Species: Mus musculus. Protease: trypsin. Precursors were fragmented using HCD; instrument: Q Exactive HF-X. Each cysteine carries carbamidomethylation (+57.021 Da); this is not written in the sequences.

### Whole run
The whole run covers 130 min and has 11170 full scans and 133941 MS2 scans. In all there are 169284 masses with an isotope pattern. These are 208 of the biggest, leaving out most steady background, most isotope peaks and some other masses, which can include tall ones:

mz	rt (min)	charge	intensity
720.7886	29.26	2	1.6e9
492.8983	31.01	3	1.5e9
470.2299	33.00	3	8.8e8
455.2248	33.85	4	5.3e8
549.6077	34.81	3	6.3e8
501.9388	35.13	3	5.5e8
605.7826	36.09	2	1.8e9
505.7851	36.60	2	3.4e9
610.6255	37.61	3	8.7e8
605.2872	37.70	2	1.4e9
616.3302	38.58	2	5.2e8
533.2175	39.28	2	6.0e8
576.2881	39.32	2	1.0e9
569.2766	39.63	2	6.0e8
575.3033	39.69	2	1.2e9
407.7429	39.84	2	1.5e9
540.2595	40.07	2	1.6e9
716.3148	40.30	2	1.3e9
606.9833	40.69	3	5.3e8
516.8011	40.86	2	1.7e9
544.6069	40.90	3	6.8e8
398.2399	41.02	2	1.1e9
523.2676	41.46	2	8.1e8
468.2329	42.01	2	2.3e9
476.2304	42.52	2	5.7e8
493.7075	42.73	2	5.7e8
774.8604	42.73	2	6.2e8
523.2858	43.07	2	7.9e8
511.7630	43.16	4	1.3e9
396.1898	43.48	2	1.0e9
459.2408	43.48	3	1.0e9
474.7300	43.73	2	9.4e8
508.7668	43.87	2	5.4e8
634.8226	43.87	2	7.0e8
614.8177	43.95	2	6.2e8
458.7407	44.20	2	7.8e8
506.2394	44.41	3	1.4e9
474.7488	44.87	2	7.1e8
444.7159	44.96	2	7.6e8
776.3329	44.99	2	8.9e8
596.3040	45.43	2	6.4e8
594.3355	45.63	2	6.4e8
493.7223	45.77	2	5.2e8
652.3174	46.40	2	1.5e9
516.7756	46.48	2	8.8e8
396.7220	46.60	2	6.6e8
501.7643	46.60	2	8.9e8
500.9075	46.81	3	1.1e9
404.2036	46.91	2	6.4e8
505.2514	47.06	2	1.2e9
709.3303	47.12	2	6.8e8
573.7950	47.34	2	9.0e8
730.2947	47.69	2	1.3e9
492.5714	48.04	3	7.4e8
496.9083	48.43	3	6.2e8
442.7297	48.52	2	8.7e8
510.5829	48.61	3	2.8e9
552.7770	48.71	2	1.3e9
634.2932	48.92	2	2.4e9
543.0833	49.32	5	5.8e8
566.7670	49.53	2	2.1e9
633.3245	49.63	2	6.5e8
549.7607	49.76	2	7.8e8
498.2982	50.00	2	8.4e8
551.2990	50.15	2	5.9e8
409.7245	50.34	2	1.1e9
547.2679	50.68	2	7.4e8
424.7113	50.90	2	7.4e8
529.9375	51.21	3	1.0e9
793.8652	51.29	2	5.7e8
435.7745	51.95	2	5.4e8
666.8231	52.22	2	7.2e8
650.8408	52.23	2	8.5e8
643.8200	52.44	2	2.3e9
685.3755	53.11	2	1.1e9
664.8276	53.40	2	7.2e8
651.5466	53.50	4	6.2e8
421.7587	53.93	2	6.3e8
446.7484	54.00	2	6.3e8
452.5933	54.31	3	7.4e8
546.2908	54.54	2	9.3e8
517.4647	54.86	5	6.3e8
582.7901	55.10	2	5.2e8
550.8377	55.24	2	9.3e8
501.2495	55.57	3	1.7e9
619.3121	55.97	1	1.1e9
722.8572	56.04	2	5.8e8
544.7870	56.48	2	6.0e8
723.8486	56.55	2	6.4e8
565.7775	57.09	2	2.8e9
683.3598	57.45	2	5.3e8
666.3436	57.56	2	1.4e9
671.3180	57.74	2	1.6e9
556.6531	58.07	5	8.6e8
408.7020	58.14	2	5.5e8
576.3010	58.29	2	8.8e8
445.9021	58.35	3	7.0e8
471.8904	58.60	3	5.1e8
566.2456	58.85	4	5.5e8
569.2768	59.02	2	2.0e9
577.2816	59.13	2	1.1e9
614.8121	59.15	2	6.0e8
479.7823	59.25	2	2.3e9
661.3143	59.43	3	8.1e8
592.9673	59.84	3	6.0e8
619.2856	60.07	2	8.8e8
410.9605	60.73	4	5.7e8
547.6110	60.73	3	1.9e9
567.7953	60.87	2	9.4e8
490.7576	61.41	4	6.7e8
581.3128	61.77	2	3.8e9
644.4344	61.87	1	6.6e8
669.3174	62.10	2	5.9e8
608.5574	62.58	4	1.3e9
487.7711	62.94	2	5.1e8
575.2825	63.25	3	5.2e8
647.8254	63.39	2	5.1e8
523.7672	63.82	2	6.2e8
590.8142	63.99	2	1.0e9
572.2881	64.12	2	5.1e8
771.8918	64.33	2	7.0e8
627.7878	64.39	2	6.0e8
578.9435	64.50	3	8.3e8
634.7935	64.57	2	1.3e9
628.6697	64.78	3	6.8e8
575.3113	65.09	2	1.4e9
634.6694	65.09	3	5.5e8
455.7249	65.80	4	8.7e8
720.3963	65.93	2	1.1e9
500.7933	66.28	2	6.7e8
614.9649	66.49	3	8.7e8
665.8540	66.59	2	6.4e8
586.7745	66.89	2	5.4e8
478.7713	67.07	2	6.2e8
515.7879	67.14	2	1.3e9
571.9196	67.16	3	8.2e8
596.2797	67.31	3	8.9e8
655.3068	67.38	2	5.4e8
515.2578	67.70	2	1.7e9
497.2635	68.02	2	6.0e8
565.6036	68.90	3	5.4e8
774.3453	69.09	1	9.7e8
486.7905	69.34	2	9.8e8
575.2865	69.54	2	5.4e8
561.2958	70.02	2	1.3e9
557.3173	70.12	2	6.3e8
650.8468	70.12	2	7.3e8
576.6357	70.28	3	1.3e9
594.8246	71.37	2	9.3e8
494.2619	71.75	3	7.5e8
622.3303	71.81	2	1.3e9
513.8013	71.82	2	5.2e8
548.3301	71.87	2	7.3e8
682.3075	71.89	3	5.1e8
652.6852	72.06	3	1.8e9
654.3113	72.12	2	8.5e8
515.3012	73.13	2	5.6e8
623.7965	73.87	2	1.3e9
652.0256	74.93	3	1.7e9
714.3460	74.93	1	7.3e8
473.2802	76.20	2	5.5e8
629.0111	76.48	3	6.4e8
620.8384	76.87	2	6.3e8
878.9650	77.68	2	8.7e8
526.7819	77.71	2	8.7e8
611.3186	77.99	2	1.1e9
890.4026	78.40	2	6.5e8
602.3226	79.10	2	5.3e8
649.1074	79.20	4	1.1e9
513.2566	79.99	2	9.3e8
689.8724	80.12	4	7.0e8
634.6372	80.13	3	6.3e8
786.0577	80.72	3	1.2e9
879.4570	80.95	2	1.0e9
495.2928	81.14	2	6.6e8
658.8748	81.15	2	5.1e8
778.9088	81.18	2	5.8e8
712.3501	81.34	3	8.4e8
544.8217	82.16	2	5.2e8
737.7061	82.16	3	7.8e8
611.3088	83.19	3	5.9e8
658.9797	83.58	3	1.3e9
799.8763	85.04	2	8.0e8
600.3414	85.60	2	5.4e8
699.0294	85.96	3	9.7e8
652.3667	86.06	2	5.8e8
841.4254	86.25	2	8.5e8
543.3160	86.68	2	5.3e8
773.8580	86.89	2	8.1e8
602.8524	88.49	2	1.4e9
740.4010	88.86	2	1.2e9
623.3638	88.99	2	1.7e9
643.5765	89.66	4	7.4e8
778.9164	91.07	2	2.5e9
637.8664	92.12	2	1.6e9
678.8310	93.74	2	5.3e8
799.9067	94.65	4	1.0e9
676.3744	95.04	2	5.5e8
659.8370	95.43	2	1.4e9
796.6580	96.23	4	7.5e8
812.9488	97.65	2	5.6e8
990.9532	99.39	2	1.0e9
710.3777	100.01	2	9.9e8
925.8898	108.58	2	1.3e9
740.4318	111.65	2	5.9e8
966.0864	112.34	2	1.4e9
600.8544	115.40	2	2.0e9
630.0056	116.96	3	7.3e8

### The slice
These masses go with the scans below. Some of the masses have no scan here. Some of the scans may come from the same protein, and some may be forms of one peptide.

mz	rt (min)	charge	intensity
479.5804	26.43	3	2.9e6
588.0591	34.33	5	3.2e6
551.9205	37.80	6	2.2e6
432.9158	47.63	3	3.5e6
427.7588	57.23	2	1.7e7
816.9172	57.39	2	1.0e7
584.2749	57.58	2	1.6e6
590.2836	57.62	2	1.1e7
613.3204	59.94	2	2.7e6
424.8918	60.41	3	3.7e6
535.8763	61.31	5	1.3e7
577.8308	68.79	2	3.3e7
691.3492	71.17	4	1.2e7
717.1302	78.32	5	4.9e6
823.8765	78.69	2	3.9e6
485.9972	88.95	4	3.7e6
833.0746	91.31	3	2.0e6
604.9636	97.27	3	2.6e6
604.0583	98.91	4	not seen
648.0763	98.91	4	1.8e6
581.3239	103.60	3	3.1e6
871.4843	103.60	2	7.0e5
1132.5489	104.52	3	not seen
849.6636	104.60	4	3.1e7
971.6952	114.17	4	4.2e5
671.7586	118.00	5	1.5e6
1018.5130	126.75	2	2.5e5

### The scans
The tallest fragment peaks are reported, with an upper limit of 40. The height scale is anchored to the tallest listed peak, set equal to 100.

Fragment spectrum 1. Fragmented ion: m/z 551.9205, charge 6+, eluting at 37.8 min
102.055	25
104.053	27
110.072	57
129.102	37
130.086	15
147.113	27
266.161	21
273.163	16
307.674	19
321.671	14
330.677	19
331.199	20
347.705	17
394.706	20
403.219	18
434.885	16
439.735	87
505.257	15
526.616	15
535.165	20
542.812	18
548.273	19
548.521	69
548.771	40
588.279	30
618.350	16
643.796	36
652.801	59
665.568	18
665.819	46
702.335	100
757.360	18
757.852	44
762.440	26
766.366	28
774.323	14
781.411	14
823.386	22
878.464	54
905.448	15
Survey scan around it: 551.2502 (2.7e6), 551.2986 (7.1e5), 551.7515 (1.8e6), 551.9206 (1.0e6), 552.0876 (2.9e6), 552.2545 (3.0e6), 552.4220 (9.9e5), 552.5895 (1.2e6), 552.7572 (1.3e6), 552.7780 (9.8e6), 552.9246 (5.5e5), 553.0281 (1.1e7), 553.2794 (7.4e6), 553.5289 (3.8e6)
Interpretation: MENCLGDSRHEAEKPETSENTETSGKIEK
Probability correct: 60%
Close rivals: anything else [40%]
Protein: LIM domain and actin-binding protein 1 (Lima1, Q9ERG0), if the peptide is right
Ion assignments: y1 +K at 147.113, y6(2+) at 331.199, y7 +T at 762.440, b4 at 535.165, y1-H2O at 129.102, y1-NH3 at 130.086, imm E at 102.055, imm M at 104.053, imm H at 110.072

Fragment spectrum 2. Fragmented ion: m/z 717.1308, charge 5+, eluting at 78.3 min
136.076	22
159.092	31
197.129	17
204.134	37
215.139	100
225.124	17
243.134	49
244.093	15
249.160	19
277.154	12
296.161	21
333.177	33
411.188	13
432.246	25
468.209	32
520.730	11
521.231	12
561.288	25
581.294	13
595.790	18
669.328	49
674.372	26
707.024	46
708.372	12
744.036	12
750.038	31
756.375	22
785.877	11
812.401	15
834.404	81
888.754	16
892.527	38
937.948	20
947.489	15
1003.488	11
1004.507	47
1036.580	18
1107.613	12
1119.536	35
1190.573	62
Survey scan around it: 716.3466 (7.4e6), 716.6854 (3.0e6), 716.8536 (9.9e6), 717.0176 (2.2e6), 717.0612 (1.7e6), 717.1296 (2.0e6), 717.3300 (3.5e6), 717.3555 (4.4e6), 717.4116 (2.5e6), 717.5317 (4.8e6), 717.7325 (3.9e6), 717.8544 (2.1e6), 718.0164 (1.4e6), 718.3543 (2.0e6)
Interpretation: LSENNCSLDDWEIGAGHLSSSAFNSEKNESKR
Probability correct: 60%
Close rivals: anything else [40%]
Protein: LIM domain and actin-binding protein 1 (Lima1, Q9ERG0), if the peptide is right
Ion assignments: y14(2+) at 785.877, y19(2+) at 1003.488, y19(3+) at 669.328, y20(3+) +I at 707.024, y21(3+) +E at 750.038, y24(3+) +DDW at 888.754, imm W at 159.092
Probable co-eluting peptide: EIADGLCLEVEGK, charge 2, m/z 716.85; its peaks: y2 at 204.134, b2 at 243.134, y3 at 333.177, y4 at 432.246, y5 at 561.288, y6 at 674.372, y7 at 834.404, y8 at 947.489, y9 at 1004.507, y10 at 1119.536, y11 at 1190.573

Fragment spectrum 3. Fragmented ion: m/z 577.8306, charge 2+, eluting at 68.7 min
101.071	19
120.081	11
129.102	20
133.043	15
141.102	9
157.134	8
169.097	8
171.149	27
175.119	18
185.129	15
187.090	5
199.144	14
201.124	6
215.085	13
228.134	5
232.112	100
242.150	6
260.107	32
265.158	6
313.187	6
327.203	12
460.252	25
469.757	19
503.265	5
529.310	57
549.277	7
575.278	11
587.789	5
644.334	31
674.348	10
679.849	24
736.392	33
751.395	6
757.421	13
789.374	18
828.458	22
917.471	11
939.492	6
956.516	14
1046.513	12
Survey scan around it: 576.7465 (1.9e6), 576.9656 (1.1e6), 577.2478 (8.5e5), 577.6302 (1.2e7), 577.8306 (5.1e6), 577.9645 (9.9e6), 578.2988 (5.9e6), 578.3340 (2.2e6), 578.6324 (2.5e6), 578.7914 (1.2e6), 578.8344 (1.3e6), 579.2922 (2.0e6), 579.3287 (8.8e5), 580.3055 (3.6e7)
Interpretation: VVQALDPLGSR
Probability correct: 99%
Close rivals: -
Protein: Protein POF1B (Pof1b, Q8K4L4)
Ion assignments: y1 +R at 175.119, y5 at 529.310, y5(2+) at 265.158, y6 +D at 644.334, y7 +L at 757.421, y8 +A at 828.458, y9 +Q at 956.516, b2 +VV at 199.144, b3 +Q at 327.203, y9-NH3 at 939.492, y9-H2O(2+) at 469.757, a2 at 171.149, internal QAL at 313.187, imm Q at 101.071
Probable co-eluting peptide: CVIALQEKDVDGLDR, charge 3, m/z 577.63; its peaks: b2 at 260.107, y4 at 460.252, y5 at 575.278, y6 at 674.348, y7 at 789.374, y8 at 917.471, y9 at 1046.513

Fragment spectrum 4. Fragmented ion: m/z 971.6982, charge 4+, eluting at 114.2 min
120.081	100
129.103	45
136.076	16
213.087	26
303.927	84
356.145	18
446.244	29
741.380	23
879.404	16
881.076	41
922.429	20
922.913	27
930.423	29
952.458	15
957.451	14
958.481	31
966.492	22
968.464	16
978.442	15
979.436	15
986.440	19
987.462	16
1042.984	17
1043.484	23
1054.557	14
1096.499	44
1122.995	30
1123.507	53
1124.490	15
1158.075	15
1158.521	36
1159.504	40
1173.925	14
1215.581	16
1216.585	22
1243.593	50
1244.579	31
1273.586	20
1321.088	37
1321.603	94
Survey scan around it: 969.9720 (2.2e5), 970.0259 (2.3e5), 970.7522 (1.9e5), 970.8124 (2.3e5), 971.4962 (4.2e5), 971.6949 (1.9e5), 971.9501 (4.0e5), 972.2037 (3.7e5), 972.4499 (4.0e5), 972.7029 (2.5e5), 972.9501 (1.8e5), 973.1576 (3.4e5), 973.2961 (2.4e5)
Interpretation: KAPSEIDPEEFPDLACLQSMIFDDDRYPEEQAK
Probability correct: 90%
Close rivals: -
Protein: Tetratricopeptide repeat protein 4 (Ttc4, Q8R3H9)
Ion assignments: y15(2+) at 922.429, y16(2+) +Q at 986.440, y17(2+) +L at 1042.984, y18(2+) +C at 1122.995, y19(2+) +A at 1158.521, y22(2+) +PDL at 1321.088, y22(3+) at 881.076, y28(3+) at 1124.490, b7 at 741.380, b10 +PEE at 1096.499, b11 +F at 1243.593, y1-H2O at 129.103, a11 at 1215.581, internal PEE at 356.145, imm F at 120.081, imm Y at 136.076, y17(2+) M+1 at 1043.484, a11 M+1 at 1216.585

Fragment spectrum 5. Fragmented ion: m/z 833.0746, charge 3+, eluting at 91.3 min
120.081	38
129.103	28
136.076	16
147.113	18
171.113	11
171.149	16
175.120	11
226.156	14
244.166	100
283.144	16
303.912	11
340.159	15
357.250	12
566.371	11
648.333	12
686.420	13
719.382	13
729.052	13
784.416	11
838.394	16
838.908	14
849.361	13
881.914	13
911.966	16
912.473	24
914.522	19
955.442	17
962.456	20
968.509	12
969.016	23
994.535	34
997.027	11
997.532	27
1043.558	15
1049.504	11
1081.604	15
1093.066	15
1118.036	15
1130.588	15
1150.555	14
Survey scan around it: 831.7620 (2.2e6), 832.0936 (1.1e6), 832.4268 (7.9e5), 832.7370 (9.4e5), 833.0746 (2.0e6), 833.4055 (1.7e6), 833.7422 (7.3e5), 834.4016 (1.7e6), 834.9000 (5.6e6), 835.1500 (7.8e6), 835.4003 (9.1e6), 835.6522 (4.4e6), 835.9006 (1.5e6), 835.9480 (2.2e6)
Interpretation: IGGSKQDFESTDTSEDIESLIPK at M+1
Probability correct: 99%
Close rivals: -
Protein: Protein POF1B (Pof1b, Q8K4L4)
Ion assignments: y1 +K at 147.113, y2 +P at 244.166, y3 +I at 357.250, y6 +ESL at 686.420, y8 +DI at 914.522, y9 +E at 1043.558, y10 +S at 1130.588, b2 +IG at 171.113, b9 at 962.456, b10 +S at 1049.504, b11 +T at 1150.555, b16(2+) at 849.361, y1-H2O at 129.103, y2-H2O at 226.156, b21-H2O(2+) at 1118.036, imm F at 120.081

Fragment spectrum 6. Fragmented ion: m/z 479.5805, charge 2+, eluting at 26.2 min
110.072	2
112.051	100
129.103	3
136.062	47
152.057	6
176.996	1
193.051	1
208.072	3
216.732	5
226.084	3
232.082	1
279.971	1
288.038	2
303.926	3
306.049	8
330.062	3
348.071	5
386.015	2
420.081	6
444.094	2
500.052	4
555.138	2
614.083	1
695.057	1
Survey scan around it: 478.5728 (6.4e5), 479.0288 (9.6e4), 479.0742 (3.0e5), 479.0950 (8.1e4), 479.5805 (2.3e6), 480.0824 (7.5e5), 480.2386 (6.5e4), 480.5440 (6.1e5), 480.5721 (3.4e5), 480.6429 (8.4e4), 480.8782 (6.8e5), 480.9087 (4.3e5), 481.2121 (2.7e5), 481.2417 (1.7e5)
Interpretation: unassigned

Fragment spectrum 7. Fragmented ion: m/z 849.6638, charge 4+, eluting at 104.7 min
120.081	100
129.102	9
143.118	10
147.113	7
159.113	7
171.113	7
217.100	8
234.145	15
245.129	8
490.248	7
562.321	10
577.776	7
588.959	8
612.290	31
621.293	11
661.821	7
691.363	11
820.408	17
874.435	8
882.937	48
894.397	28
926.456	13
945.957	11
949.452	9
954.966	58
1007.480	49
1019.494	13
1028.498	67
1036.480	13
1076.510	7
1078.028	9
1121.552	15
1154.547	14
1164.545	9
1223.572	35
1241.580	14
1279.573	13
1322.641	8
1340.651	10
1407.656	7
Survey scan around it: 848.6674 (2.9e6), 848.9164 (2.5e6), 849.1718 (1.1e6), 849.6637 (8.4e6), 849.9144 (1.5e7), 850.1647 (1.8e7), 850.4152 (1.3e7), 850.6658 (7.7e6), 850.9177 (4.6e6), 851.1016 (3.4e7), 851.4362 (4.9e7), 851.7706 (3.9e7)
Interpretation: AVIGDHGDEIFSVFGSPFLKDGASEEETNLSK
Probability correct: 99%
Close rivals: -
Protein: Carboxylesterase 1D (Ces1d, Q8VCT4)
Ion assignments: y1 +K at 147.113, y2 +S at 234.145, y5 +TNL at 562.321, y6 +E at 691.363, y7 +E at 820.408, y8 +E at 949.452, y9 +S at 1036.480, y11 +GA at 1164.545, y12 +D at 1279.573, y13 +K at 1407.656, y16(2+) +PFL at 882.937, y16(3+) at 588.959, y17(2+) +S at 926.456, y18(2+) +G at 954.966, y19(2+) +F at 1028.498, y20(2+) +V at 1078.028, y21(2+) +S at 1121.552, b2 +AV at 171.113, b9 at 894.397, b10 +I at 1007.480, b11 +F at 1154.547, b11(2+) at 577.776, b12 +S at 1241.580, b12(2+) at 621.293, b13 +V at 1340.651, y1-H2O at 129.102, y18-H2O(2+) at 945.957, y19-H2O(2+) at 1019.494, b12-H2O at 1223.572, b12-H2O(2+) at 612.290, b13-H2O at 1322.641, b13-H2O(2+) at 661.821, a2 at 143.118, internal PF at 245.129, imm F at 120.081

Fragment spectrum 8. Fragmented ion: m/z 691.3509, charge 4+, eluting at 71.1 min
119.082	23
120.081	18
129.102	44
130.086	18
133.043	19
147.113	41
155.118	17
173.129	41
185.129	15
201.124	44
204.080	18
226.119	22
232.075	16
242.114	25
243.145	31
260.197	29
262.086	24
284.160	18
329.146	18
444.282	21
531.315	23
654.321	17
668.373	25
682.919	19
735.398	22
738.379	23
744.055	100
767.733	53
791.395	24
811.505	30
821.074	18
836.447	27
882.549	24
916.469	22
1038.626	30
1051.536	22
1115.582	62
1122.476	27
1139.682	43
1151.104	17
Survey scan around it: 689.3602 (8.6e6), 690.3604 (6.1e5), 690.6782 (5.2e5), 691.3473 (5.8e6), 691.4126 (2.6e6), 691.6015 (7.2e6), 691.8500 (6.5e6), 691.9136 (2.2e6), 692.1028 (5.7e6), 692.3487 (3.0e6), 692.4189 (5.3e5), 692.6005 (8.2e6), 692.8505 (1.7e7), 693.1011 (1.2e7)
Interpretation: ISTCAPSTLHITQNAEQELHSPTVK
Probability correct: 90%
Close rivals: -
Protein: Protein POF1B (Pof1b, Q8K4L4)
Ion assignments: y1 +K at 147.113, y4 +PTV at 444.282, y5 +S at 531.315, y6 +H at 668.373, y14(2+) at 791.395, y16(2+) +HI at 916.469, y20(2+) at 1115.582, y20(3+) at 744.055, y21(2+) +A at 1151.104, y21(3+) at 767.733, y22(3+) +C at 821.074, b2 +IS at 201.124, y1-H2O at 129.102, y1-NH3 at 130.086, b3-H2O at 284.160, a2 at 173.129, internal CA-CO at 204.080, internal CA at 232.075, internal TC at 262.086, internal AEQ at 329.146, imm C(cam) at 133.043

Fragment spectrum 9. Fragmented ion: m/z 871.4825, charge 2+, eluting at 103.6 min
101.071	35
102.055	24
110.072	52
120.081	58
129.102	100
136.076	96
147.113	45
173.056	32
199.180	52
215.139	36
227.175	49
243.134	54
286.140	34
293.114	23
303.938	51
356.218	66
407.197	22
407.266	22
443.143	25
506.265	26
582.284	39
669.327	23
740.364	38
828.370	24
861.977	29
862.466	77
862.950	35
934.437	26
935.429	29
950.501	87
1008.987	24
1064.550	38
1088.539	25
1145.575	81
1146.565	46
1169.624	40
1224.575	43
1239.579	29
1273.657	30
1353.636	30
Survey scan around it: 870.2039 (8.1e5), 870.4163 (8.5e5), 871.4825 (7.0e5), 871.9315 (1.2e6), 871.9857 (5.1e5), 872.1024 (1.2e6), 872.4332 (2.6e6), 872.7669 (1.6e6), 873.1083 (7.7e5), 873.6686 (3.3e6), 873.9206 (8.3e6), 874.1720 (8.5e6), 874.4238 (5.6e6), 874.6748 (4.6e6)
Interpretation: EILLKGPDWILGEMK
Probability correct: 99%
Close rivals: -
Protein: NADH dehydrogenase [ubiquinone] flavoprotein 1, mitochondrial (Ndufv1, Q91YT0)
Ion assignments: y1 +K at 147.113, y3 +EM at 407.197, y9 at 1088.539, y10 +G at 1145.575, y11 +K at 1273.657, b2 +EI at 243.134, b3 +L at 356.218, y1-H2O at 129.102, a1 at 102.055, a2 at 215.139

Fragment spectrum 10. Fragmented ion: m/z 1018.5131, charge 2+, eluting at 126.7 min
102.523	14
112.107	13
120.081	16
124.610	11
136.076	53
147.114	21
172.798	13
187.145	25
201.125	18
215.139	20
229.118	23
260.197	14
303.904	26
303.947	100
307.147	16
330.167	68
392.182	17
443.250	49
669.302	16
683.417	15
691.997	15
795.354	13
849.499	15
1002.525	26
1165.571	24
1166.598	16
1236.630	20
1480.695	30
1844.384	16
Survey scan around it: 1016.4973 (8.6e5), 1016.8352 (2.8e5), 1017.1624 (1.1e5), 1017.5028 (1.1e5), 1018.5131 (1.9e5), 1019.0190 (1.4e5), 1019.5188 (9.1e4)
Interpretation: TLDLIDEAYGFDFYILK
Probability correct: 99%
Close rivals: -
Protein: Large ribosomal subunit protein bL28m (Mrpl28, Q9D1B9)
Ion assignments: y1 +K at 147.114, y2 +L at 260.197, y5 +FYI at 683.417, y8 +GFD at 1002.525, y9 +Y at 1165.571, y10 +A at 1236.630, y12 +DE at 1480.695, b2 +TL at 215.139, b3 +D at 330.167, b4 +L at 443.250, a2 at 187.145, internal LD-CO at 201.125, internal LD at 229.118, imm F at 120.081, imm Y at 136.076

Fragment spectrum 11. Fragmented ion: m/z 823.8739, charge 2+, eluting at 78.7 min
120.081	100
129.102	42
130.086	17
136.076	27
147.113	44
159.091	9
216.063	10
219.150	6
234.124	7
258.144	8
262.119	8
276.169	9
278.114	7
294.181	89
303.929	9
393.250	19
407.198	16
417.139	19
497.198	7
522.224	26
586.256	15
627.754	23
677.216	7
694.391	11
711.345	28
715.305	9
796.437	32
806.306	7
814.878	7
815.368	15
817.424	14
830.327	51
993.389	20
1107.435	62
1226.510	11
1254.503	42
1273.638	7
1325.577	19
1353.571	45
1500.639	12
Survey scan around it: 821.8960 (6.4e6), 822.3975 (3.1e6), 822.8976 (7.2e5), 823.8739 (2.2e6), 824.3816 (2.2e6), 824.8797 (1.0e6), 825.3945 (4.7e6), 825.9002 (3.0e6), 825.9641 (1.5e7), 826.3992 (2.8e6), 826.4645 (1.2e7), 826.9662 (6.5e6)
Interpretation: [Acetyl]-GNRTDEDYNFVFK
Probability correct: 99%
Close rivals: -
Protein: Ras-related protein Rab-25 (Rab25, Q9WTL2)
Ion assignments: y1 +K at 147.113, y2 +F at 294.181, y3 +V at 393.250, y6 +YNF at 817.424, b5 at 586.256, b6 +E at 715.305, b7 +D at 830.327, b8 +Y at 993.389, b8(2+) at 497.198, b9 +N at 1107.435, b10 +F at 1254.503, b10(2+) at 627.754, b11 +V at 1353.571, b12 +F at 1500.639, y1-H2O at 129.102, y1-NH3 at 130.086, y2-H2O at 276.169, a10 at 1226.510, a11 at 1325.577, parent-H2O(2+) at 814.878, parent-NH3(2+) at 815.368, internal NF-CO at 234.124, internal NF at 262.119, internal YN at 278.114, imm F at 120.081, imm Y at 136.076

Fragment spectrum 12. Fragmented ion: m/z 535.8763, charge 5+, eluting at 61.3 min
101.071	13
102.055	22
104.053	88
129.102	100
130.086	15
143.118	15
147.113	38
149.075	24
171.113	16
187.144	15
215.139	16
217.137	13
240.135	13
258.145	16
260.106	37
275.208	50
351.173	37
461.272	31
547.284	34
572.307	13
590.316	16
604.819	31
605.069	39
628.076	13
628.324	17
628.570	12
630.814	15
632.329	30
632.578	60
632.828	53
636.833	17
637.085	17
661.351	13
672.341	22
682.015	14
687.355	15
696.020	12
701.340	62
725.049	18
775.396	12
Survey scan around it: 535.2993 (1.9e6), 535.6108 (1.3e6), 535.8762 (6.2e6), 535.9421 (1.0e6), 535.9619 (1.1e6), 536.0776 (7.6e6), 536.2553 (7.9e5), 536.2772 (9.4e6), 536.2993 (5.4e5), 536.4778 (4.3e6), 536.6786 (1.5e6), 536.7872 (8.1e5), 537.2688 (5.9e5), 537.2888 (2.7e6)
Interpretation: none found

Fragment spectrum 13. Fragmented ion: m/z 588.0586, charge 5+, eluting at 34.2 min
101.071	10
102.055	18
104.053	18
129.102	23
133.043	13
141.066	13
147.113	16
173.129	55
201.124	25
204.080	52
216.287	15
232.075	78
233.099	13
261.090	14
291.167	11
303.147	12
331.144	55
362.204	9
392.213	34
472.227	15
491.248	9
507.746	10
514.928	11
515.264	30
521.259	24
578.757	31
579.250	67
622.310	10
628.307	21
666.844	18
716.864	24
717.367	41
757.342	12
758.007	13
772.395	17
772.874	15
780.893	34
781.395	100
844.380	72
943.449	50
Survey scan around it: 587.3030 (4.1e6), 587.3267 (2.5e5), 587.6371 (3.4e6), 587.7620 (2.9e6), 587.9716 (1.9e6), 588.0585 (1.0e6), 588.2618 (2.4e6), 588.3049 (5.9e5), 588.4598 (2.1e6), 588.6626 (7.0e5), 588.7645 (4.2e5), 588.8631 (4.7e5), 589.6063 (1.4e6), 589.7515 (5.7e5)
Interpretation: MENCLGDSRHEAEKPETSENTETSGK
Probability correct: 60%
Close rivals: anything else [40%]
Protein: LIM domain and actin-binding protein 1 (Lima1, Q9ERG0), if the peptide is right
Ion assignments: y1 +K at 147.113, y3 +SG at 291.167, y4 +T at 392.213, y5 +E at 521.259, y6 +T at 622.310, b2 +ME at 261.090, y1-H2O at 129.102, a2 at 233.099, imm E at 102.055, imm M at 104.053, imm C(cam) at 133.043

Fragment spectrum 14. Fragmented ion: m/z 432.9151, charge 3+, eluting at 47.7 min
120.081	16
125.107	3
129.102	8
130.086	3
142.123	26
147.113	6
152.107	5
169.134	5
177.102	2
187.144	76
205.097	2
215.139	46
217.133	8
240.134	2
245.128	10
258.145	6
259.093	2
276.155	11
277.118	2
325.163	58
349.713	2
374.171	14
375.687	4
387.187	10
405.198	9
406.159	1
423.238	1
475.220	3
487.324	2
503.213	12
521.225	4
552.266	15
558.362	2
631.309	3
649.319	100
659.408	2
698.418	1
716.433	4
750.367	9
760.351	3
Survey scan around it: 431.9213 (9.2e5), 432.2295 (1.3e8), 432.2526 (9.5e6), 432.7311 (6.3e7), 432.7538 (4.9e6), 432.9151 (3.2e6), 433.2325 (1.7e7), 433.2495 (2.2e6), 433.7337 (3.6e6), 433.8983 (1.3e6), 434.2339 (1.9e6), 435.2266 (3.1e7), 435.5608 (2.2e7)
Interpretation: LKVAQFDYGKK
Probability correct: 60%
Close rivals: anything else [40%]
Protein: ATPase family AAA domain-containing protein 3A (Atad3a, Q925I1), if the peptide is right
Ion assignments: y1 +K at 147.113, y1-H2O at 129.102, y1-NH3 at 130.086, imm F at 120.081

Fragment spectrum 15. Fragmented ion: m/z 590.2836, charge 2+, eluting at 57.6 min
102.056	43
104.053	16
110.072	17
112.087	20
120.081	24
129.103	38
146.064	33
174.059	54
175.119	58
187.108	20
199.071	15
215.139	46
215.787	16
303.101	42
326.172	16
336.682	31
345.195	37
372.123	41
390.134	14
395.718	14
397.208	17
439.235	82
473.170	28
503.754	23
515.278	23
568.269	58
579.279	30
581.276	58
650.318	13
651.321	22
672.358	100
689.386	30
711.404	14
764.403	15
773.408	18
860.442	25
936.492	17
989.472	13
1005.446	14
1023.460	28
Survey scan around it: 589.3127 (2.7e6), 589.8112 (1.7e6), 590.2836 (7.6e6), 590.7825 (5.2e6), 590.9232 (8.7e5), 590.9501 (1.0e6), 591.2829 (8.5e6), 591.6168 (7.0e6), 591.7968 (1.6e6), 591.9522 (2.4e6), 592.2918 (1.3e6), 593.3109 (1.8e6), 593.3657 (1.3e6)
Interpretation: [Acetyl]-MESTPFNRR
Probability correct: 99%
Close rivals: -
Protein: LIM domain and actin-binding protein 1 (Lima1, Q9ERG0)
Ion assignments: y1 +R at 175.119, y5 at 689.386, y5(2+) at 345.195, y6(2+) +T at 395.718, y7(2+) +S at 439.235, y8(2+) +E at 503.754, b1 +[Acetyl]-M at 174.059, b2 +E at 303.101, b3 +S at 390.134, b8 at 1005.446, y5-NH3 at 672.358, y5-NH3(2+) at 336.682, y6-NH3 at 773.408, y7-NH3 at 860.442, y8-NH3 at 989.472, b3-H2O at 372.123, b4-H2O at 473.170, a1 at 146.064, parent-H2O(2+) at 581.276, imm E at 102.056, imm M at 104.053, imm R-NH3 at 112.087, imm F at 120.081

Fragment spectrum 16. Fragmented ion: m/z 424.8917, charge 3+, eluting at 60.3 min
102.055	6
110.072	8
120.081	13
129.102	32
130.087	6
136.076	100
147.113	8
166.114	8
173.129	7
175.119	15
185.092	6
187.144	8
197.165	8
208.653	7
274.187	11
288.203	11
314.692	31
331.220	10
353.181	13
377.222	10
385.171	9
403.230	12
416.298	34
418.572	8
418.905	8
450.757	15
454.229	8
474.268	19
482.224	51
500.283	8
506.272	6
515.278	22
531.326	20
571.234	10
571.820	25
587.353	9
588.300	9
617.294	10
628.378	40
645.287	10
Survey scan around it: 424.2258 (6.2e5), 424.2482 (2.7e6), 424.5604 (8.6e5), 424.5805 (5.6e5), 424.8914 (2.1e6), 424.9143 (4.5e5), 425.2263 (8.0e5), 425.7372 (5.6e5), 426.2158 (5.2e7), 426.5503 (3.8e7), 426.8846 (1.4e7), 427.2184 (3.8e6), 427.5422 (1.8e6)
Interpretation: not identified

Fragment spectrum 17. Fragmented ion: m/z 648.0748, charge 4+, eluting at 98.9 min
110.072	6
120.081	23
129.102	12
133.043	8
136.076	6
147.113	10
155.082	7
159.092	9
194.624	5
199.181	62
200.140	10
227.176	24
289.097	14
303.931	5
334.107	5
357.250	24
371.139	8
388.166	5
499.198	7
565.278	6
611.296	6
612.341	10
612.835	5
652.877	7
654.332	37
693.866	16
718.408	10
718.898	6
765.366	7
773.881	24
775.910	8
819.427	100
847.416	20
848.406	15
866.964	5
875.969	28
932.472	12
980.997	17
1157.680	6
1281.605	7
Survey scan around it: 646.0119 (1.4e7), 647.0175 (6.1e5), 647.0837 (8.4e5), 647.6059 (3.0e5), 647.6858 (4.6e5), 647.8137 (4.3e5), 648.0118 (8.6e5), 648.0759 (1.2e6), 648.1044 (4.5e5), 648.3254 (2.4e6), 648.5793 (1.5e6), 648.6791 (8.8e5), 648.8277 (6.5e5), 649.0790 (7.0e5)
Interpretation: QVCQLPGLFCYAQHIASIDGRR
Probability correct: 90%
Close rivals: -
Protein: Mitochondrial carrier homolog 2 (Mtch2, Q791V5)
Ion assignments: y3(2+) +GRR at 194.624, y11(2+) at 612.341, y12(2+) +Y at 693.866, y13(2+) +C at 773.881, y14(2+) +F at 847.416, y14(3+) at 565.278, y16(2+) +GL at 932.472, y17(2+) +P at 980.997, y17(3+) at 654.332, b3 +QVC at 388.166, b3-NH3 at 371.139, b4-NH3 at 499.198, b5-H2O at 611.296, b7-H2O at 765.366, a2 at 200.140, imm H at 110.072, imm F at 120.081, imm C(cam) at 133.043, imm Y at 136.076

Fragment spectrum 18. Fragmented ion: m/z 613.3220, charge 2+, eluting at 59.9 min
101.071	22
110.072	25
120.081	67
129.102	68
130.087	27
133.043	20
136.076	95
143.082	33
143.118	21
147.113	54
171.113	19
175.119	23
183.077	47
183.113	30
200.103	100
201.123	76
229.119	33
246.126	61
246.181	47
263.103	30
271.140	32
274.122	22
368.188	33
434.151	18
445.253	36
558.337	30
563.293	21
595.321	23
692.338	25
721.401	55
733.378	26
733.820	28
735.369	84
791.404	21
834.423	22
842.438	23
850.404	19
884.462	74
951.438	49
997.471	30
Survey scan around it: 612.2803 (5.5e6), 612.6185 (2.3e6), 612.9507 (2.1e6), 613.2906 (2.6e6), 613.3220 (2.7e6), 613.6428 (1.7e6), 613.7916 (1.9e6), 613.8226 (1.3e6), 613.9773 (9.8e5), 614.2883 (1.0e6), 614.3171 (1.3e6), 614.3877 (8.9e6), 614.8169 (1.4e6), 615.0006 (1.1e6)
Interpretation: AAAQYYLGNVR
Probability correct: 99%
Close rivals: -
Protein: Tetratricopeptide repeat protein 4 (Ttc4, Q8R3H9)
Ion assignments: y1 +R at 175.119, y4 +GNV at 445.253, y5 +L at 558.337, y6 +Y at 721.401, y7 +Y at 884.462, b2 +AA at 143.082, internal AAQ at 271.140, imm Q at 101.071, imm Y at 136.076

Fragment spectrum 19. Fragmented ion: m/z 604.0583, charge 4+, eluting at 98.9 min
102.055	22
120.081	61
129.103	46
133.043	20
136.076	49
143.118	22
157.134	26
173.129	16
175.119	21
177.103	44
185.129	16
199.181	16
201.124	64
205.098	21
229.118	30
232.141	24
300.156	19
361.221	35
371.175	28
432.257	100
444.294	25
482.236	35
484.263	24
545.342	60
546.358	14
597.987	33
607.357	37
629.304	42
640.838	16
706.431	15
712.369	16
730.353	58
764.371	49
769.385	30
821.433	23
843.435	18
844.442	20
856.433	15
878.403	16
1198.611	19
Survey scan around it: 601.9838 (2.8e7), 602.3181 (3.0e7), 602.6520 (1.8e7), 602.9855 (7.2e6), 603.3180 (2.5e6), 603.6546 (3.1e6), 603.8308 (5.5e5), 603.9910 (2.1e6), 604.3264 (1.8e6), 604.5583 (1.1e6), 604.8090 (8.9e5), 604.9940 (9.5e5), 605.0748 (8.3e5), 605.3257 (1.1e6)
Interpretation: DLAFKENQMKEYEELLASVR
Probability correct: 90%
Close rivals: -
Protein: Protein POF1B (Pof1b, Q8K4L4)
Ion assignments: y1 +R at 175.119, y3 +SV at 361.221, y4 +A at 432.257, y5 +L at 545.342, b2 +DL at 229.118, b3 +A at 300.156, b14(2+) at 878.403, a2 at 201.124, imm E at 102.055, imm F at 120.081, imm Y at 136.076
Probable co-eluting peptide: CPLLKPWALTFSYGR, charge 3, m/z 603.66; its peaks: y2 at 232.141, b3 at 371.175, y4 at 482.236, b4 at 484.263, y5 at 629.304, y6 at 730.353, y7 at 843.435

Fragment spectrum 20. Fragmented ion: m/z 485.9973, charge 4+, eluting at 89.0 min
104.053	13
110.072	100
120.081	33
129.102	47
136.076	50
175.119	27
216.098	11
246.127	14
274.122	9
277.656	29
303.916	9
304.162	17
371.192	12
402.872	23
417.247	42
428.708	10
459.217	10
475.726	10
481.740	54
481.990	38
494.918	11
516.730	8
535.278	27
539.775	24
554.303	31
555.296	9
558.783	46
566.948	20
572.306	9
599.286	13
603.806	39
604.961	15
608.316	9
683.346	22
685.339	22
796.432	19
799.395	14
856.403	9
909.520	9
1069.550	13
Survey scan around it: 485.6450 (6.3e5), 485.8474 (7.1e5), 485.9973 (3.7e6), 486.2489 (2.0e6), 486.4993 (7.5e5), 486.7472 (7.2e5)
Interpretation: KNTDLYHCLLEHLER
Probability correct: 99%
Close rivals: -
Protein: Protein POF1B (Pof1b, Q8K4L4)
Ion assignments: y1 +R at 175.119, y2 +E at 304.162, y3 +L at 417.247, y4 +H at 554.303, y4(2+) at 277.656, y5 +E at 683.346, y6 +L at 796.432, y7 +L at 909.520, y8 +C at 1069.550, y8(2+) at 535.278, y9(2+) +H at 603.806, y9(3+) at 402.872, y10(2+) +Y at 685.339, y11(3+) +L at 494.918, y12(2+) +D at 799.395, y13(3+) +T at 566.948, y14(3+) +N at 604.961, b4 at 459.217, b5 +L at 572.306, b8(2+) +YHC at 516.730, parent-NH3(4+) at 481.740, internal NT at 216.098, internal CL-CO at 246.127, internal CL at 274.122, imm H at 110.072, imm Y at 136.076, parent-NH3(4+) M+1 at 481.990

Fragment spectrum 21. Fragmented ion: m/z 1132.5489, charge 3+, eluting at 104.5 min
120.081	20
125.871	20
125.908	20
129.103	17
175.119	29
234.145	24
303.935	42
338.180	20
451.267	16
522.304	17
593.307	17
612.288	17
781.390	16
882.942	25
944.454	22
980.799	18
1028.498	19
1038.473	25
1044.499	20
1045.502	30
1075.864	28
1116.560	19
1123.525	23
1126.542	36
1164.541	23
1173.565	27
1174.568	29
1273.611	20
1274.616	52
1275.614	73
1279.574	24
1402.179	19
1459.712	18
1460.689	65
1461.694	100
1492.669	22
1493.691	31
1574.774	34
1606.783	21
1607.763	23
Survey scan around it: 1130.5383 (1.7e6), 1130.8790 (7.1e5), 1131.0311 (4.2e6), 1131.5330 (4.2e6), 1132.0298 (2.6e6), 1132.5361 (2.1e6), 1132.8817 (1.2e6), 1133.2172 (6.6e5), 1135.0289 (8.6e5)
The same neutral mass as scan 7, at another charge and at about the same time. Recurring here: scan 7's y2, y11, y12, y16(2+) and y19(2+).
Interpretation: AVIGDHGDEIFSVFGSPFLKDGASEEETNLSK
Probability correct: 60%
Close rivals: anything else [40%]
Protein: Carboxylesterase 1D (Ces1d, Q8VCT4), if the peptide is right
Ion assignments: y2 +SK at 234.145, y11 at 1164.541, y12 +D at 1279.574, y16(2+) at 882.942, y19(2+) +FGS at 1028.498, y26(2+) at 1402.179, b6 at 593.307, b21(2+) at 1116.560, y1-H2O at 129.103, y27-H2O(2+) at 1461.694, b12-H2O(2+) at 612.288, parent-H2O(3+) at 1126.542, imm F at 120.081

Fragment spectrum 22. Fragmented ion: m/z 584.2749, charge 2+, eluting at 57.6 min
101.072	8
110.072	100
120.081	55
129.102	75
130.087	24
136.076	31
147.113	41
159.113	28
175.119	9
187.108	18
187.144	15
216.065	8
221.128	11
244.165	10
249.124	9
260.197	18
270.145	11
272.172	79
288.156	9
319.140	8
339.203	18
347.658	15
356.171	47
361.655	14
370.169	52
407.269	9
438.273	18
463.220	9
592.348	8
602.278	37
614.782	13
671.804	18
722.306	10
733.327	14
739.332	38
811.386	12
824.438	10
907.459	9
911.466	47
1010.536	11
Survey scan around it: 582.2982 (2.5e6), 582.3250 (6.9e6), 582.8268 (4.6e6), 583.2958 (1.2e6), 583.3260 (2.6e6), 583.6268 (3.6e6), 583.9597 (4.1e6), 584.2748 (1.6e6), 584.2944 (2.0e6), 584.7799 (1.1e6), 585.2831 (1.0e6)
Interpretation: SVTFMGTGDPR
Probability correct: 99%
Close rivals: -
Protein: Ectonucleoside triphosphate diphosphohydrolase 3 (Entpd3, Q8BFW6)
Ion assignments: y1 +R at 175.119, y2 +P at 272.172, y7 at 733.327, b2 +SV at 187.108, b3 +T at 288.156, y3-NH3 at 370.169, b3-H2O at 270.145, a2 at 159.113, imm F at 120.081

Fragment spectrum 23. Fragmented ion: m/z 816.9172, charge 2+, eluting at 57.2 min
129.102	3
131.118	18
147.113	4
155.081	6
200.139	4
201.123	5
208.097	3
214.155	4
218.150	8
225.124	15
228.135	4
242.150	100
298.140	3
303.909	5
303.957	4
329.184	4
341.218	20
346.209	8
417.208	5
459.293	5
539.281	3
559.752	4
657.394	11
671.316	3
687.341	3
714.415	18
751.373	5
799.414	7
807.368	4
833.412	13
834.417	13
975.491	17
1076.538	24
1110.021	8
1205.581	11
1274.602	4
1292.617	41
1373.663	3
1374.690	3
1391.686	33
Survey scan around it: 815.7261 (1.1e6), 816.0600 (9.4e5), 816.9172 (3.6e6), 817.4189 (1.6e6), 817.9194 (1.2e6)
Interpretation: IQVSETCTGPTLQAK
Probability correct: 99%
Close rivals: -
Protein: Protein POF1B (Pof1b, Q8K4L4)
Ion assignments: y1 +K at 147.113, y2 +A at 218.150, y3 +Q at 346.209, y4 +L at 459.293, y6 +PT at 657.394, y7 +G at 714.415, y9 +CT at 975.491, y10 +T at 1076.538, y11 +E at 1205.581, y12 +S at 1292.617, y13 +V at 1391.686, b2 +IQ at 242.150, b3 +V at 341.218, y1-H2O at 129.102, y2-H2O at 200.139, y2-NH3 at 201.123, y3-NH3 at 329.184, y12-H2O at 1274.602, y13-H2O at 1373.663, y13-H2O(2+) at 687.341, y14-H2O(2+) at 751.373, b2-NH3 at 225.124, b5-H2O at 539.281, a2 at 214.155, internal GP at 155.081, internal QV at 228.135

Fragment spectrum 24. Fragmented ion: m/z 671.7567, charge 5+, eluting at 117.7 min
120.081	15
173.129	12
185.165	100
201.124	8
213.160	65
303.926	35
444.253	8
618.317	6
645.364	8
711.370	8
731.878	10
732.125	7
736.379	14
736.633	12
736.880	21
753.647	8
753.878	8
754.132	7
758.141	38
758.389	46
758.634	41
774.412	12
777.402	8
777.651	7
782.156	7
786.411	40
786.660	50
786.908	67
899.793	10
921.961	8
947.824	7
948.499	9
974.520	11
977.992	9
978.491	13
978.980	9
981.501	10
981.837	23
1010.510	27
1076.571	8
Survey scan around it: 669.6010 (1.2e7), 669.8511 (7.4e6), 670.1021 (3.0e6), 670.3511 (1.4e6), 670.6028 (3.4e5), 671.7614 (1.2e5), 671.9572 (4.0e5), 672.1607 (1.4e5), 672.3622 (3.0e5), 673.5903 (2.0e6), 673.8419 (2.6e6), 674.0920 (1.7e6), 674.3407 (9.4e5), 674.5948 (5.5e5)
Interpretation: LVLSTFSNIREELGHLQNDLTSLENDKIR
Probability correct: 90%
Close rivals: -
Protein: Protein POF1B (Pof1b, Q8K4L4)
Ion assignments: y5 at 645.364, y6 +E at 774.412, y7(2+) +L at 444.253, y8 +S at 974.520, y16(3+) at 618.317, y24(3+) at 947.824, y25(3+) +T at 981.501, y26(3+) +S at 1010.510, b2 +LV at 213.160, a2 at 185.165, imm F at 120.081, y25(3+) M+1 at 981.837

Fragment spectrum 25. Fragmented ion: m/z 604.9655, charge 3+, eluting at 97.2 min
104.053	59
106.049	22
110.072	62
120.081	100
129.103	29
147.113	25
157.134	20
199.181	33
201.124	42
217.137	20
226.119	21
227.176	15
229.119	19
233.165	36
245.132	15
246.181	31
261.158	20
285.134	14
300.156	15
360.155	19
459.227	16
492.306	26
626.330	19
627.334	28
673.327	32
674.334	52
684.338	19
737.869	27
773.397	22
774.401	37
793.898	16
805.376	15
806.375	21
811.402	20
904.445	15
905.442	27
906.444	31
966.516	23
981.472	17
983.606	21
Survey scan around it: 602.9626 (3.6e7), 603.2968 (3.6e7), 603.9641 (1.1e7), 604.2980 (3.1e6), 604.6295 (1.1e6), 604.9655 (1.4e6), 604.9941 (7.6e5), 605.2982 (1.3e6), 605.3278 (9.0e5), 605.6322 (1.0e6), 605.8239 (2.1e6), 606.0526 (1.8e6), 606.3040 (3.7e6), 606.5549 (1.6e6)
Interpretation: DIDLYHAMYMEALVK at M+1
Probability correct: 60%
Close rivals: anything else [40%]
Ion assignments: y1 +K at 147.113, y2 +V at 246.181, b2 +DI at 229.119, y1-H2O at 129.103, a2 at 201.124, parent(2+) at 906.444, imm M at 104.053, imm H at 110.072

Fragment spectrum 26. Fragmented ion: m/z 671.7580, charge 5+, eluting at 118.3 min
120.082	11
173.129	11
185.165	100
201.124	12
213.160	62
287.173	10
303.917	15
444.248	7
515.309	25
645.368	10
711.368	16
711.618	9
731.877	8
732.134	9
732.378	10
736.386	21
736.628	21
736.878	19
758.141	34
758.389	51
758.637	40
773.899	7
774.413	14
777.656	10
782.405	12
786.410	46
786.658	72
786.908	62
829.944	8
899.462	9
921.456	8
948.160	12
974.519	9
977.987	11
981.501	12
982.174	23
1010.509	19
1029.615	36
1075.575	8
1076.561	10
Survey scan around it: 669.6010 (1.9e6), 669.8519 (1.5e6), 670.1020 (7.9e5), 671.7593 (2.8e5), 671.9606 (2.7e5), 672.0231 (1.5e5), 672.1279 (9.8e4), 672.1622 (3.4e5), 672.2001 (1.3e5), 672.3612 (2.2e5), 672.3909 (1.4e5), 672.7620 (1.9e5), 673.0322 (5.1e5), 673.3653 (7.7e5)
Same precursor as scan 24. Shared peaks include that scan's b2, y5, y6, y7(2+), y8, y25(3+) and y26(3+).
Interpretation: LVLSTFSNIREELGHLQNDLTSLENDKIR
Probability correct: 90%
Close rivals: -
Protein: Protein POF1B (Pof1b, Q8K4L4)
Ion assignments: y5 at 645.368, y6 +E at 774.413, y7(2+) +L at 444.248, y8 +S at 974.519, y9 +T at 1075.575, y14(2+) at 829.944, y25(3+) at 981.501, y26(3+) +S at 1010.509, b2 +LV at 213.160, a2 at 185.165, imm F at 120.082

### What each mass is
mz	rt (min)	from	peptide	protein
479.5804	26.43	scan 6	unlabelled	-
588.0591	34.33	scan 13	MENCLGDSRHEAEKPETSENTETSGK (uncertain)	Lima1, if the peptide is right
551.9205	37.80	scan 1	MENCLGDSRHEAEKPETSENTETSGKIEK (uncertain)	Lima1, if the peptide is right
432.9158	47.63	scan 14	LKVAQFDYGKK (uncertain)	Atad3a, if the peptide is right
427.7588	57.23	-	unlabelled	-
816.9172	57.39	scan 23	IQVSETCTGPTLQAK	Pof1b
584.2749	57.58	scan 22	SVTFMGTGDPR	Entpd3
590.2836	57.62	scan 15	[Acetyl]-MESTPFNRR	Lima1
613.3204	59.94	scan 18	AAAQYYLGNVR	Ttc4
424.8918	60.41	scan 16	unlabelled	-
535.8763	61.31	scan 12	unlabelled	-
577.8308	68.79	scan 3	VVQALDPLGSR	Pof1b
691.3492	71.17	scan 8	ISTCAPSTLHITQNAEQELHSPTVK	Pof1b
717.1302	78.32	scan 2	LSENNCSLDDWEIGAGHLSSSAFNSEKNESKR (uncertain)	Lima1, if the peptide is right
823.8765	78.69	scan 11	[Acetyl]-GNRTDEDYNFVFK	Rab25
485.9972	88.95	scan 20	KNTDLYHCLLEHLER	Pof1b
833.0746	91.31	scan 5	IGGSKQDFESTDTSEDIESLIPK at M+1	Pof1b
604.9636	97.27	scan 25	DIDLYHAMYMEALVK at M+1 (uncertain)	-
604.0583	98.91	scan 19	DLAFKENQMKEYEELLASVR	Pof1b
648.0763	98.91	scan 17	QVCQLPGLFCYAQHIASIDGRR	Mtch2
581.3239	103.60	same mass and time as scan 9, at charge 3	EILLKGPDWILGEMK	Ndufv1
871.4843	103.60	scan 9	EILLKGPDWILGEMK	Ndufv1
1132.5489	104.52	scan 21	AVIGDHGDEIFSVFGSPFLKDGASEEETNLSK (uncertain)	Ces1d, if the peptide is right
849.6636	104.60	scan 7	AVIGDHGDEIFSVFGSPFLKDGASEEETNLSK	Ces1d
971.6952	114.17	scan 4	KAPSEIDPEEFPDLACLQSMIFDDDRYPEEQAK	Ttc4
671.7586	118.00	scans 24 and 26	LVLSTFSNIREELGHLQNDLTSLENDKIR	Pof1b
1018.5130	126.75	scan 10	TLDLIDEAYGFDFYILK	Mrpl28

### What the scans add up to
- Scans 3, 5, 8, 19, 20, 23, 24 and 26: 7 peptides of Protein POF1B (Pof1b, Q8K4L4). These scans cover residues 63-73, 104-128, 265-302, 328-356, 360-379 and 436-450 of its 587 residues.
- Scans 4 and 18: 2 peptides of Tetratricopeptide repeat protein 4 (Ttc4, Q8R3H9). These scans cover residues 48-80 and 124-134 of its 386 residues.